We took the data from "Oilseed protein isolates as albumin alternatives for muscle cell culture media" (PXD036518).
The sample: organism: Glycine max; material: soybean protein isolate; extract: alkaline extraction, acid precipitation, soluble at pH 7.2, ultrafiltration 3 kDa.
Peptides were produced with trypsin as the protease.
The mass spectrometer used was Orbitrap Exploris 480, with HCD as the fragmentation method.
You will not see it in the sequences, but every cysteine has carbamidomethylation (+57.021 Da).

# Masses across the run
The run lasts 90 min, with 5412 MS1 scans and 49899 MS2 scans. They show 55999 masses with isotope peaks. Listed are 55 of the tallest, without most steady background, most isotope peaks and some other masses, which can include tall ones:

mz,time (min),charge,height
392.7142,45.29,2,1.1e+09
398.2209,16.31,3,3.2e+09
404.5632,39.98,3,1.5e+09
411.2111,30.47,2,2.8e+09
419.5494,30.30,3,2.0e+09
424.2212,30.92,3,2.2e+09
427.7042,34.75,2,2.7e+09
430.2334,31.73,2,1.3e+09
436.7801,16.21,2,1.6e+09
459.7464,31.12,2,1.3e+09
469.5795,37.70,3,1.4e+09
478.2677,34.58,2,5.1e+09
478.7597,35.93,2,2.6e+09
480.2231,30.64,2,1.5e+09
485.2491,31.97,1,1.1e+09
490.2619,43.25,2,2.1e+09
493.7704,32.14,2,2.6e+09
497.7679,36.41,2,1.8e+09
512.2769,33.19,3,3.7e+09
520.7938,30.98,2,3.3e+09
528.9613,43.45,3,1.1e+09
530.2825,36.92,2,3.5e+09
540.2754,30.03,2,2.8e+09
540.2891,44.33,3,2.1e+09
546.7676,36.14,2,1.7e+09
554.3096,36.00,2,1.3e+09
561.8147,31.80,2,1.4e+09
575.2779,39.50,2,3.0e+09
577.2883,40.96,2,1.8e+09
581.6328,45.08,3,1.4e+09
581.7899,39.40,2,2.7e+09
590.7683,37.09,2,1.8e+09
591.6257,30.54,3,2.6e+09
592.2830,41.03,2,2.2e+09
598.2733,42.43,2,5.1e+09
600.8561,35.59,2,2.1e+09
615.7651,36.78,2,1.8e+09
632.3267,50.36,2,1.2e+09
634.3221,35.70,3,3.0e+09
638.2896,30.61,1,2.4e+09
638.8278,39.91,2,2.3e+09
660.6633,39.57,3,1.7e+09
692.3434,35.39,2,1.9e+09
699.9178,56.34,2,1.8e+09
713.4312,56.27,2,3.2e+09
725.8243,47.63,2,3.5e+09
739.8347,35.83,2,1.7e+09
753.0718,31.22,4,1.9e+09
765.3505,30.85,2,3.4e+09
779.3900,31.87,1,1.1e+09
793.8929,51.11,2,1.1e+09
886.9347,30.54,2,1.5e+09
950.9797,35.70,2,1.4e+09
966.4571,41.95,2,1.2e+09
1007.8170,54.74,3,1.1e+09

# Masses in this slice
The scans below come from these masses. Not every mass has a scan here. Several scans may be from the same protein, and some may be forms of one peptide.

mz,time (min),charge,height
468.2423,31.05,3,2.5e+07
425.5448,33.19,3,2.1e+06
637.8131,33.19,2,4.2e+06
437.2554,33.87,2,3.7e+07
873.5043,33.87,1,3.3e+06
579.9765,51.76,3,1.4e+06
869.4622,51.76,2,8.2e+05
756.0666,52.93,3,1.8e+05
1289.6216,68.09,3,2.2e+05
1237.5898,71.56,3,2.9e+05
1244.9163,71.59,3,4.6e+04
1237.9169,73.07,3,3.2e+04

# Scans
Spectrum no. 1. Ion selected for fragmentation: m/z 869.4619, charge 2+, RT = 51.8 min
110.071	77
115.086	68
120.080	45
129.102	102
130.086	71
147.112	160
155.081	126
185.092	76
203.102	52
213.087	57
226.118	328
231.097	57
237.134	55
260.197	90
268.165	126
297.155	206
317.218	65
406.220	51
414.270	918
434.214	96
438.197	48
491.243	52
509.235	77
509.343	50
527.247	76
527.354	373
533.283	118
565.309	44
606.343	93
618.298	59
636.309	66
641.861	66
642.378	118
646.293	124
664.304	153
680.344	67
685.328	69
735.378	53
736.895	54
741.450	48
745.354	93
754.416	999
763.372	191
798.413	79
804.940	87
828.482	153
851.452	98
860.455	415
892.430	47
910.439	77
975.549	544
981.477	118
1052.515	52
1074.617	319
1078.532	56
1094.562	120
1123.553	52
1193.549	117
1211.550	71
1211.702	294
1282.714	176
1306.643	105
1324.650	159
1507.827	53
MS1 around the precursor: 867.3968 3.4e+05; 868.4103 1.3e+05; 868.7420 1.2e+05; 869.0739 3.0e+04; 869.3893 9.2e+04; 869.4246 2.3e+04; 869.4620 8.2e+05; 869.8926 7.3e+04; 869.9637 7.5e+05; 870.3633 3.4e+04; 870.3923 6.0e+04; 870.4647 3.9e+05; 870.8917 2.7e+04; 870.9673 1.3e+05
Fragment ions: 110.071 is H immonium | 120.080 is F immonium | 129.102 is y1-18 | 130.086 is y1-17 | 147.112 is y1 | 155.081 is PG internal | 203.102 is a2 | 213.087 is b2-18 | 226.118 is PQ internal | 231.097 is b2 | 237.134 is HV internal | 260.197 is y2 | 268.165 is LPG internal | 297.155 is PQA internal | 317.218 is y3 | 414.270 is y4 | 434.214 is PQAH internal | 438.197 is b4-18 | 509.235 is b5-18 | 527.247 is b5 | 527.354 is y5 | 533.283 is PQAHV internal | 606.343 is y11^2 | 636.309 is a6 | 641.861 is y12^2 | 642.378 is y6 | 646.293 is b6-18 | 664.304 is b6 | 735.378 is a7 | 741.450 is y7 | 754.416 is y14^2 | 763.372 is b7 | 804.940 is y15^2 | 828.482 is y8 | 860.455 is precursor-18^2 | 892.430 is b8-18 | 910.439 is b8 | 975.549 is y9 | 1074.617 is y10 | 1078.532 is b10-18 | 1193.549 is b11-18 | 1282.714 is y12 | 1306.643 is b12-18 | 1324.650 is b12 | 1507.827 is y14
Sequences that fit: {"ETPQAHVFSVDLPGLK": "firm"}
Source protein: Uncharacterized protein (LOC100500307, A0A0R0L186)

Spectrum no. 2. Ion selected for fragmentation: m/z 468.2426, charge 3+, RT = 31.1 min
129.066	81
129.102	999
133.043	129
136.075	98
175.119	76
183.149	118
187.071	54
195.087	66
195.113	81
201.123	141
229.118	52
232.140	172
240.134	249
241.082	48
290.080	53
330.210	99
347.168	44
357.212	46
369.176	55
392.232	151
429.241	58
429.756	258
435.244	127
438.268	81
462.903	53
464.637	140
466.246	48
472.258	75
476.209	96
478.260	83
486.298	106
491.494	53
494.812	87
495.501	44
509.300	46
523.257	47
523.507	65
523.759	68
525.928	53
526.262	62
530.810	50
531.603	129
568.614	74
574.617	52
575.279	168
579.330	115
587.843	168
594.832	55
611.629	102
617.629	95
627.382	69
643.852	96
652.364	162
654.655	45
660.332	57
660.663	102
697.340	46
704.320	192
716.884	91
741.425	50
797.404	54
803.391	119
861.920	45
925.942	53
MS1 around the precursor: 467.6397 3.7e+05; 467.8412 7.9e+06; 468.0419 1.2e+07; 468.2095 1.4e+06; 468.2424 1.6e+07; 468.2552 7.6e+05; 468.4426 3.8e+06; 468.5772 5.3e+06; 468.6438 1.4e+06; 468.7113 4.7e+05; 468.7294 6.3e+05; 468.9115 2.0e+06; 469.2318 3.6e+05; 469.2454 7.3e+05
Fragment ions: 175.119 is y1 | 232.140 is y2 | 240.134 is b2-18 | 347.168 is y3 | 466.246 is y8^2 | 476.209 is y4 | 575.279 is y5 | 704.320 is y6 | 803.391 is y7
Sequences that fit: {"KEDVKVEVEDGR": "firm"}
Source protein: Uncharacterized protein (LOC100500307, A0A0R0L186)

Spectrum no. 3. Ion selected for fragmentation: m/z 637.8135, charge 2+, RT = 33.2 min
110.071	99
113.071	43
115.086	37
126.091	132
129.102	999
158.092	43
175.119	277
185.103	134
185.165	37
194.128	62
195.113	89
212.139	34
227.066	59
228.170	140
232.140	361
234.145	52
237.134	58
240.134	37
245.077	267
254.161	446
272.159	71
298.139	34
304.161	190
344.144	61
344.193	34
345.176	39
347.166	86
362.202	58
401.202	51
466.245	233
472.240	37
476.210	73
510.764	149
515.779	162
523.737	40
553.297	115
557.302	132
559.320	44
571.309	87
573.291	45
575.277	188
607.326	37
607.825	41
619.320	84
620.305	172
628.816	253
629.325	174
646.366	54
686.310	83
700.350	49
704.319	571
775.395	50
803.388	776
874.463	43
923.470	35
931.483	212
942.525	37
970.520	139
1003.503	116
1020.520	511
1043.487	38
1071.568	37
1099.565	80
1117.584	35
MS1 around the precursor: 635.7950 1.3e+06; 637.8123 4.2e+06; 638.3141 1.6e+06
Relative to scan 2, this peptide measures about 128.09 Da lighter. Recurring here: scan 2's y1, y2, y3, y4, y5, y6, y7 and y8^2.
Fragment ions: 158.092 is y1-17 | 175.119 is y1 | 227.066 is b2-18 | 228.170 is VK internal | 232.140 is y2 | 245.077 is b2 | 344.144 is b3 | 347.166 is y3 | 466.245 is y8^2 | 472.240 is b4 | 476.210 is y4 | 515.779 is y9^2 | 553.297 is b5-18 | 571.309 is b5 | 573.291 is y10^2 | 575.277 is y5 | 686.310 is y6-18 | 700.350 is b6 | 704.319 is y6 | 803.388 is y7 | 931.483 is y8 | 1043.487 is b9
Sequences that fit: {"EDVKVEVEDGR": "firm"}
Source protein: Uncharacterized protein (LOC100500307, A0A0R0L186)

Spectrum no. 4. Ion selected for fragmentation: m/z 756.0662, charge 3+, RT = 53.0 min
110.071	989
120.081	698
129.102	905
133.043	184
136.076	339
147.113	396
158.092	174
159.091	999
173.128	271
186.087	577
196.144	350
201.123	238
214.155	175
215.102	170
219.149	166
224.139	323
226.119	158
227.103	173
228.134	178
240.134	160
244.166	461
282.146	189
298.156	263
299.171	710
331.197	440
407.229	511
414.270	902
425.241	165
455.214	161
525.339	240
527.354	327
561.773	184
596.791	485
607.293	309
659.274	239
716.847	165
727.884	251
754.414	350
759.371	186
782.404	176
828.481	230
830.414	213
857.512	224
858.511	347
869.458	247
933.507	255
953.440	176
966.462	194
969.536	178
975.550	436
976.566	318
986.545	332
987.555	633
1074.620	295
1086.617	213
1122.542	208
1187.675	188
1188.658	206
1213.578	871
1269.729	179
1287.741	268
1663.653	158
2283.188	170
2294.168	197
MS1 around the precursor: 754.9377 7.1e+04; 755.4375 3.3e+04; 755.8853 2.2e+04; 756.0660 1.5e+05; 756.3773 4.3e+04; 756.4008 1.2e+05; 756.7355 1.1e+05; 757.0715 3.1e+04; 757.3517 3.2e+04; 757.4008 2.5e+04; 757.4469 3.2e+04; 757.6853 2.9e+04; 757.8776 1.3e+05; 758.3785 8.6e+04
Relative to scan 1, the neutral mass is about 528.27 Da heavier. Shared peaks include that scan's y1, y4, y5, y8, y9, y10 and y14^2. Moved by the same mass: that scan's b2 to 759.371 (b6 here).
Fragment ions: 110.071 is H immonium | 120.081 is F immonium | 129.102 is y1-18 | 147.113 is y1 | 159.091 is W immonium | 215.102 is b2 | 414.270 is y4 | 425.241 is VDLP internal | 527.354 is y5 | 596.791 is b10^2 | 754.414 is y14^2 | 759.371 is b6 | 828.481 is y8 | 869.458 is y16^2 | 933.507 is y17^2 | 966.462 is b8-18 | 975.550 is y9 | 1074.620 is y10
Sequences that fit: {"VDWKETPQAHVFSVDLPGLK": "firm"}
Source protein: Uncharacterized protein (LOC100500307, A0A0R0L186)

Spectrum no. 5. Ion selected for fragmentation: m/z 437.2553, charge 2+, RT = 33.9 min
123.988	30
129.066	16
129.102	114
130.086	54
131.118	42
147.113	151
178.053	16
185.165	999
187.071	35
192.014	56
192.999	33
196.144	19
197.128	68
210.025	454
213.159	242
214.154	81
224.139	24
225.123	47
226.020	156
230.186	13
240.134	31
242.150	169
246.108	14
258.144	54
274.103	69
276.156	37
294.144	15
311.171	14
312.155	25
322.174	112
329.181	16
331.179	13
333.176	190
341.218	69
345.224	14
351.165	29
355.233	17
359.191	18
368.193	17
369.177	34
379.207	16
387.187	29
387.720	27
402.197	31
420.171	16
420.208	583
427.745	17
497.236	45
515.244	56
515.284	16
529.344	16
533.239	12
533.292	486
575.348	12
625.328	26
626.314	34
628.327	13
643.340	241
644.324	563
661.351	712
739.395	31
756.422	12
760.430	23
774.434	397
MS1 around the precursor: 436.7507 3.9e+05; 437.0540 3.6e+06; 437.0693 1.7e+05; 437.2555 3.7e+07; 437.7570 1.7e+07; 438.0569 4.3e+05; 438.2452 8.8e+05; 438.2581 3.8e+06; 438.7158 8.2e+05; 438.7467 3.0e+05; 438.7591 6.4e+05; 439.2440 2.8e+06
Fragment ions: 129.102 is y1-18 | 130.086 is y1-17 | 147.113 is y1 | 185.165 is a2 | 187.071 is GE internal | 213.159 is b2 | 214.154 is LQ-28 internal | 242.150 is LQ internal | 258.144 is y2-18 | 274.103 is SGE internal | 276.156 is y2 | 311.171 is QIS-18 internal | 322.174 is y6-18^2 | 329.181 is QIS internal | 331.179 is y6^2 | 333.176 is y3 | 341.218 is b3 | 355.233 is LQI internal | 379.207 is y7-17^2 | 387.187 is ISGE internal | 387.720 is y7^2 | 402.197 is y4-18 | 420.208 is y4 | 515.284 is y5-18 | 533.292 is y5 | 643.340 is y6-18 | 644.324 is y6-17 | 661.351 is y6 | 756.422 is y7-18 | 774.434 is y7
Sequences that fit: {"VLQISGEK": "firm"}
Source protein: Uncharacterized protein (LOC100500307, A0A0R0L186)

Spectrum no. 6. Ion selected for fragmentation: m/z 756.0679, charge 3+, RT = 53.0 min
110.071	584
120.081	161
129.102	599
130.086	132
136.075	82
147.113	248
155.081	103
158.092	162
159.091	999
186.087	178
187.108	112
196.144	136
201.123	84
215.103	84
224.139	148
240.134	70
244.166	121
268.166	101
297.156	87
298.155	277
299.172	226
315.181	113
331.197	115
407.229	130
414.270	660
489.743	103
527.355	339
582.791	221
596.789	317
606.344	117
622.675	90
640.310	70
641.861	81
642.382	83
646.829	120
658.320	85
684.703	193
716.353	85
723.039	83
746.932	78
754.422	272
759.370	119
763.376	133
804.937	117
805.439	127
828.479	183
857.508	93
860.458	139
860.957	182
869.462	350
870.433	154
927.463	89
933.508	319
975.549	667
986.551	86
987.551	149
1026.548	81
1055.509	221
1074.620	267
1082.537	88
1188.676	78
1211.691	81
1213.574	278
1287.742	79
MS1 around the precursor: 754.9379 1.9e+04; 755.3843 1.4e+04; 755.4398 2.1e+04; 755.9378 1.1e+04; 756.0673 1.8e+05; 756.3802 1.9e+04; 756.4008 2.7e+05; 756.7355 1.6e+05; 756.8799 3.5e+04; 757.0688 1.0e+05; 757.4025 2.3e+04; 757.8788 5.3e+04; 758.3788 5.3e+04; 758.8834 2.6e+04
Same precursor as scan 4 and at about the same time. Recurring here: scan 4's y4, y5, y8, y9, y10, y14^2, y16^2 and y17^2.
Fragment ions: 110.071 is H immonium | 120.081 is F immonium | 129.102 is y1-18 | 130.086 is y1-17 | 147.113 is y1 | 155.081 is PG internal | 159.091 is W immonium | 187.108 is a2 | 215.103 is b2 | 268.166 is LPG internal | 297.156 is PQA internal | 315.181 is WK internal | 414.270 is y4 | 527.355 is y5 | 596.789 is b10^2 | 606.344 is y11^2 | 622.675 is y17^3 | 640.310 is b5-18 | 641.861 is y12^2 | 642.382 is y6 | 658.320 is b5 | 684.703 is y18^3 | 723.039 is y19^3 | 754.422 is y14^2 | 759.370 is b6 | 763.376 is b13^2 | 804.937 is y15^2 | 805.439 is y15^2+i | 828.479 is y8 | 860.458 is y16-18^2 | 860.957 is y16-17^2 | 869.462 is y16^2 | 870.433 is b15^2 | 933.508 is y17^2 | 975.549 is y9 | 1026.548 is y18^2 | 1055.509 is b9 | 1074.620 is y10 | 1211.691 is y11
Sequences that fit: {"VDWKETPQAHVFSVDLPGLK": "firm"}
Source protein: Uncharacterized protein (LOC100500307, A0A0R0L186)

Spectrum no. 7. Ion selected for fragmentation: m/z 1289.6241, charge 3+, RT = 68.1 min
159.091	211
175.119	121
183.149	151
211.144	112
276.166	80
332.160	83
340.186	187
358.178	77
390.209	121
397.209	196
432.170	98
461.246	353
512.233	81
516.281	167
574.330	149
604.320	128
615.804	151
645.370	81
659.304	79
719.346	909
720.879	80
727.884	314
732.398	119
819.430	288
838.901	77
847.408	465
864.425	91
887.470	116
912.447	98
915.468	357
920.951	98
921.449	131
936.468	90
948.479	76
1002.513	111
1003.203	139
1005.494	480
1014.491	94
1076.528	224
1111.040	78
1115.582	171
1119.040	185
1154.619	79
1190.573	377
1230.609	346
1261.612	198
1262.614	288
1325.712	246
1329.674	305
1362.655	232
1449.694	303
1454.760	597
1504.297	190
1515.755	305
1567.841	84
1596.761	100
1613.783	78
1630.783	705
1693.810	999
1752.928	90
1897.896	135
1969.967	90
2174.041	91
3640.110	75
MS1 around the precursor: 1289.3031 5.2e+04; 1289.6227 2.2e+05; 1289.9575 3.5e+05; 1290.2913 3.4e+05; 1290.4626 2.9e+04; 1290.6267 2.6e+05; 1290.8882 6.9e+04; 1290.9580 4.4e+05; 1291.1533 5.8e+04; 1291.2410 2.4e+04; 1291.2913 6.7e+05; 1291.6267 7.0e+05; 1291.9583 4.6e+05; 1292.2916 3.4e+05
Fragment ions: 159.091 is W immonium | 175.119 is y1 | 183.149 is PL-28 internal | 211.144 is PL internal | 276.166 is y2 | 332.160 is PFS internal | 340.186 is PLE internal | 358.178 is b3 | 390.209 is y3 | 397.209 is PLEG internal | 461.246 is y4 | 574.330 is y5 | 604.320 is b5 | 615.804 is b11^2 | 645.370 is y6 | 719.346 is b6 | 732.398 is y7 | 819.430 is y8 | 838.901 is y17-17^2 | 847.408 is y17^2 | 864.425 is b15^2 | 887.470 is a8 | 912.447 is b16-17^2 | 915.468 is b8 | 948.479 is y9 | 1005.494 is y10 | 1076.528 is y11 | 1115.582 is b10 | 1119.040 is y22^2 | 1190.573 is y12 | 1230.609 is b11 | 1261.612 is y13 | 1262.614 is y13+i | 1329.674 is b12 | 1362.655 is y14 | 1449.694 is y15 | 1515.755 is b13 | 1596.761 is y16 | 1630.783 is b14 | 1693.810 is y17 | 1897.896 is y19 | 1969.967 is b17 | 2174.041 is b19
Sequences that fit: {"RSNVFDPVSLDVWDPLEGFPFSTANAGESSAIANTR": "firm"}
Source protein: Uncharacterized protein (LOC100500307, A0A0R0L186)

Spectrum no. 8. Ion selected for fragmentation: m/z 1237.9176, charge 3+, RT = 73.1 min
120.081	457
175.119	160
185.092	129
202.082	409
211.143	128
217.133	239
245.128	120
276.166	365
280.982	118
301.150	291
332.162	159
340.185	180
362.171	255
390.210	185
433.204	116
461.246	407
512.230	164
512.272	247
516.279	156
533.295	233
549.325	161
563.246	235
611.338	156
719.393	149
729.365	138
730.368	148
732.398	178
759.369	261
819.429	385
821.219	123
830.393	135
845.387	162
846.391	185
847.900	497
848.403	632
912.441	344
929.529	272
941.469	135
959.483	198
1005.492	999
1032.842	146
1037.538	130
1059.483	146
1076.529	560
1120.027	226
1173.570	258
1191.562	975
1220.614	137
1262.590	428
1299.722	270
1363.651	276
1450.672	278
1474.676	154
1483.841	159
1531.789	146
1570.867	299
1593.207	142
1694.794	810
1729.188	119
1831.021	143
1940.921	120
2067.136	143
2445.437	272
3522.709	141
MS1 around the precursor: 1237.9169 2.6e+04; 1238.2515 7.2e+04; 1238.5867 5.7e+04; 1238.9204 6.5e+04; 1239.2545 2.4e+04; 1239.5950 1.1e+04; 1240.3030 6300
Compared with scan 7, this peptide measures about 155.12 Da lighter. Shared peaks include scan 7's y1, y2, y3, y4, y7, y8, y10 and y11.
Fragment ions: 120.081 is F immonium | 175.119 is y1 | 202.082 is b2 | 211.143 is PL internal | 217.133 is FP-28 internal | 245.128 is FP internal | 276.166 is y2 | 301.150 is b3 | 332.162 is PFS internal | 340.185 is PLE internal | 362.171 is VFD internal | 390.210 is y3 | 433.204 is PFST internal | 461.246 is y4 | 512.272 is PVSLD internal | 563.246 is b5 | 611.338 is PVSLDV internal | 732.398 is y7 | 759.369 is b7 | 819.429 is y8 | 846.391 is b8 | 847.900 is y17^2 | 848.403 is y17^2+i | 912.441 is y18-18^2 | 941.469 is b9-18 | 959.483 is b9 | 1005.492 is y10 | 1076.529 is y11 | 1173.570 is b11 | 1191.562 is y12 | 1262.590 is y13 | 1363.651 is y14 | 1450.672 is y15 | 1474.676 is b13 | 1694.794 is y17
Sequences that fit: {"SNVFDPVSLDVWDPLEGFPFSTAN(deam)AGESSAIANTR": "firm"}
Source protein: Uncharacterized protein (LOC100500307, A0A0R0L186)

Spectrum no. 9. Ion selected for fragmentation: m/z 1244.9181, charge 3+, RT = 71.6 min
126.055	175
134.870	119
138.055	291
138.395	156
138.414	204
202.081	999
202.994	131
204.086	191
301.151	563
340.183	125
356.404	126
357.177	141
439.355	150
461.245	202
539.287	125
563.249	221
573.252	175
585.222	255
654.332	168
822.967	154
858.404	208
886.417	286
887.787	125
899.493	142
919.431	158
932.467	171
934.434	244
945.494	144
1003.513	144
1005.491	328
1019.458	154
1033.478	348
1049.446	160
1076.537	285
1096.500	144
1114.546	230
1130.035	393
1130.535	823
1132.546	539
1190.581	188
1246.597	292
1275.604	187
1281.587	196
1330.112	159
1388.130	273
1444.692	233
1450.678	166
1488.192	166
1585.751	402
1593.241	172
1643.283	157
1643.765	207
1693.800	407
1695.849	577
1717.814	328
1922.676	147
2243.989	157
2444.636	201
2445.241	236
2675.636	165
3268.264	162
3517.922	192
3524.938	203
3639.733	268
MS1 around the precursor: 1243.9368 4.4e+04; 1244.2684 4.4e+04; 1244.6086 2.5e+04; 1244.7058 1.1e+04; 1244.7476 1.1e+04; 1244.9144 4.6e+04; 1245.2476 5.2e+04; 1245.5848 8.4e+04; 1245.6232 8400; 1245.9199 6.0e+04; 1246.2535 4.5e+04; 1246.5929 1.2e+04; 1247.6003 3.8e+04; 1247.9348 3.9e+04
Fragment ions: 202.081 is b2 | 301.151 is b3 | 461.245 is y4 | 563.249 is b5 | 1005.491 is y10 | 1076.537 is y11 | 1130.035 is y22^2 | 1130.535 is y22^2+i | 1190.581 is y12 | 1330.112 is y25^2 | 1585.751 is y30^2 | 1643.283 is y31^2 | 1693.800 is y17
Sequences that fit: {"SNVFDPVSLDVWDPLEGFPFSTANAGESSAIANTR + a sodium ion in place of a proton (+21.982 Da) (site open)": "tentative"}
Source protein: Uncharacterized protein (LOC100500307, A0A0R0L186), if the peptide is right

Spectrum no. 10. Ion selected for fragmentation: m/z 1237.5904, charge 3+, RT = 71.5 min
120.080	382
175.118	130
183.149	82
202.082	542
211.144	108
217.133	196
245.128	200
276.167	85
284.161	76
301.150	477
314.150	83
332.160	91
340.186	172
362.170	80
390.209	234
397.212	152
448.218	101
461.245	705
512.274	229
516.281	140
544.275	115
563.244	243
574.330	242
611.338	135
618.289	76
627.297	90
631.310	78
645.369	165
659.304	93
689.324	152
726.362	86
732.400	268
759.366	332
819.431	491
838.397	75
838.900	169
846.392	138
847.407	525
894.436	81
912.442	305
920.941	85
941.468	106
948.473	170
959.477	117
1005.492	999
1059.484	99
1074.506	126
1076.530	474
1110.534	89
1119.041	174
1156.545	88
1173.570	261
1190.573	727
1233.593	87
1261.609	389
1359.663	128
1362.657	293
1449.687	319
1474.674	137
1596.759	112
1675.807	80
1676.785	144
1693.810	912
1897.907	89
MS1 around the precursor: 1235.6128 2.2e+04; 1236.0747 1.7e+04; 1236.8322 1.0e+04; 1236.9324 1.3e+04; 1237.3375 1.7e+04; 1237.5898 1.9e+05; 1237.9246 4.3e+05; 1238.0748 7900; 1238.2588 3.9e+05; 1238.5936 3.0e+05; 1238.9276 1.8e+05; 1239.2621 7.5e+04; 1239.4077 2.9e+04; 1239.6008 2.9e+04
Compared with scan 8, the neutral mass is about 0.98 Da lighter. Shared peaks include scan 8's y1, y2, y3, y4, y7, y8, y10 and y11. Shifted by that mass: that scan's y12 to 1190.573, y13 to 1261.609, y14 to 1362.657, y15 to 1449.687, y17 to 1693.810.
Fragment ions: 120.080 is F immonium | 175.118 is y1 | 183.149 is PL-28 internal | 202.082 is b2 | 211.144 is PL internal | 217.133 is FP-28 internal | 245.128 is FP internal | 276.167 is y2 | 284.161 is PVS internal | 301.150 is b3 | 314.150 is PFS-18 internal | 332.160 is PFS internal | 340.186 is PLE internal | 362.170 is VFD internal | 390.209 is y3 | 448.218 is b4 | 461.245 is y4 | 544.275 is PLEGF internal | 563.244 is b5 | 574.330 is y5 | 611.338 is PVSLDV internal | 618.289 is PFSTAN internal | 631.310 is y13^2 | 645.369 is y6 | 732.400 is y7 | 759.366 is b7 | 819.431 is y8 | 838.397 is y17-18^2 | 838.900 is y17-17^2 | 846.392 is b8 | 847.407 is y17^2 | 920.941 is y18^2 | 941.468 is b9-18 | 948.473 is y9 | 959.477 is b9 | 1005.492 is y10 | 1074.506 is b10 | 1076.530 is y11 | 1110.534 is y22-17^2 | 1119.041 is y22^2 | 1156.545 is b11-17 | 1173.570 is b11 | 1190.573 is y12 | 1261.609 is y13 | 1359.663 is b12 | 1362.657 is y14 | 1449.687 is y15 | 1474.674 is b13 | 1596.759 is y16 | 1675.807 is y17-18 | 1676.785 is y17-17 | 1693.810 is y17 | 1897.907 is y19
Sequences that fit: {"SNVFDPVSLDVWDPLEGFPFSTANAGESSAIANTR": "firm"}
Source protein: Uncharacterized protein (LOC100500307, A0A0R0L186)

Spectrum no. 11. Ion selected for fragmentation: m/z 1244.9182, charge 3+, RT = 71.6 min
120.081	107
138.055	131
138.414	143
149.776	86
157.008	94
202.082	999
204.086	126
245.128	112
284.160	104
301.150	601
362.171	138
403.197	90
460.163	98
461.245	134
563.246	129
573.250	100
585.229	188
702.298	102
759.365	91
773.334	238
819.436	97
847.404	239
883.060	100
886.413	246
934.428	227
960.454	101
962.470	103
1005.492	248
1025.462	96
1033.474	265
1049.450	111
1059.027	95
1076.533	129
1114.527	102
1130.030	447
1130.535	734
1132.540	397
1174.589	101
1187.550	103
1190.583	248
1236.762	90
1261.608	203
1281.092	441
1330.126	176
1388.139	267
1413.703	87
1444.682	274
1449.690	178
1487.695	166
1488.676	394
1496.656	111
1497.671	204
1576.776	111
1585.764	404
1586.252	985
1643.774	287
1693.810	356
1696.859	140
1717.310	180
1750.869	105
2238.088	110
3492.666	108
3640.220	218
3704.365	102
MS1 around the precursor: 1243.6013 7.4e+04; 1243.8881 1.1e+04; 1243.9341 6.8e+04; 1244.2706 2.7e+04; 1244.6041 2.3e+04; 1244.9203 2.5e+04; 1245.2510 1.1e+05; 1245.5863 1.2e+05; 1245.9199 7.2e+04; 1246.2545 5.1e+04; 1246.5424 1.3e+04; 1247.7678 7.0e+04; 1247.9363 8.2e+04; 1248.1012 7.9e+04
Fragment ions: 120.081 is F immonium | 202.082 is b2 | 284.160 is PVS internal | 301.150 is b3 | 362.171 is VFD internal | 461.245 is y4 | 563.246 is b5 | 759.365 is b7 | 819.436 is y8 | 847.404 is y17^2 | 1005.492 is y10 | 1076.533 is y11 | 1130.030 is y22^2 | 1130.535 is y22^2+i | 1187.550 is y23^2 | 1190.583 is y12 | 1261.608 is y13 | 1330.126 is y25^2 | 1449.690 is y15 | 1487.695 is y28^2 | 1585.764 is y30^2 | 1693.810 is y17
Sequences that fit: {"SNVFDPVSLDVWDPLEGFPFSTANAGESSAIANTR and a sodium ion in place of a proton (+21.982 Da), position not fixed by the fragments": "tentative"}
Source protein: Uncharacterized protein (LOC100500307, A0A0R0L186), if the peptide is right

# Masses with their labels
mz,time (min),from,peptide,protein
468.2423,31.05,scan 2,KEDVKVEVEDGR,Uncharacterized protein (A0A0R0L186)
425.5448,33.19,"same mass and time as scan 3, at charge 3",EDVKVEVEDGR,Uncharacterized protein (A0A0R0L186)
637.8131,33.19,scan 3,EDVKVEVEDGR,Uncharacterized protein (A0A0R0L186)
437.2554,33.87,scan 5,VLQISGEK,Uncharacterized protein (A0A0R0L186)
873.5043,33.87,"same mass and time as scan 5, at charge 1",VLQISGEK,Uncharacterized protein (A0A0R0L186)
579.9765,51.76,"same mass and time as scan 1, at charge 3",ETPQAHVFSVDLPGLK,Uncharacterized protein (A0A0R0L186)
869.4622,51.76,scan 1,ETPQAHVFSVDLPGLK,Uncharacterized protein (A0A0R0L186)
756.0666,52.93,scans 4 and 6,VDWKETPQAHVFSVDLPGLK,Uncharacterized protein (A0A0R0L186)
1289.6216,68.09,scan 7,RSNVFDPVSLDVWDPLEGFPFSTANAGESSAIANTR,Uncharacterized protein (A0A0R0L186)
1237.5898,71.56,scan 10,SNVFDPVSLDVWDPLEGFPFSTANAGESSAIANTR,Uncharacterized protein (A0A0R0L186)
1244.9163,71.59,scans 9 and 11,SNVFDPVSLDVWDPLEGFPFSTANAGESSAIANTR with a sodium ion in place of a proton (+21.982 Da); the site is not settled (only a guess),"Uncharacterized protein (A0A0R0L186), if the peptide is right"
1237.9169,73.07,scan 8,SNVFDPVSLDVWDPLEGFPFSTAN(deam)AGESSAIANTR,Uncharacterized protein (A0A0R0L186)

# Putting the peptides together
- Scans 1, 2, 3, 4, 5, 6, 7, 8 and 10: 7 peptides of Uncharacterized protein (LOC100500307, A0A0R0L186). These scans cover residues 12-87 of its 153 residues. Scans 9 and 11 may belong here too.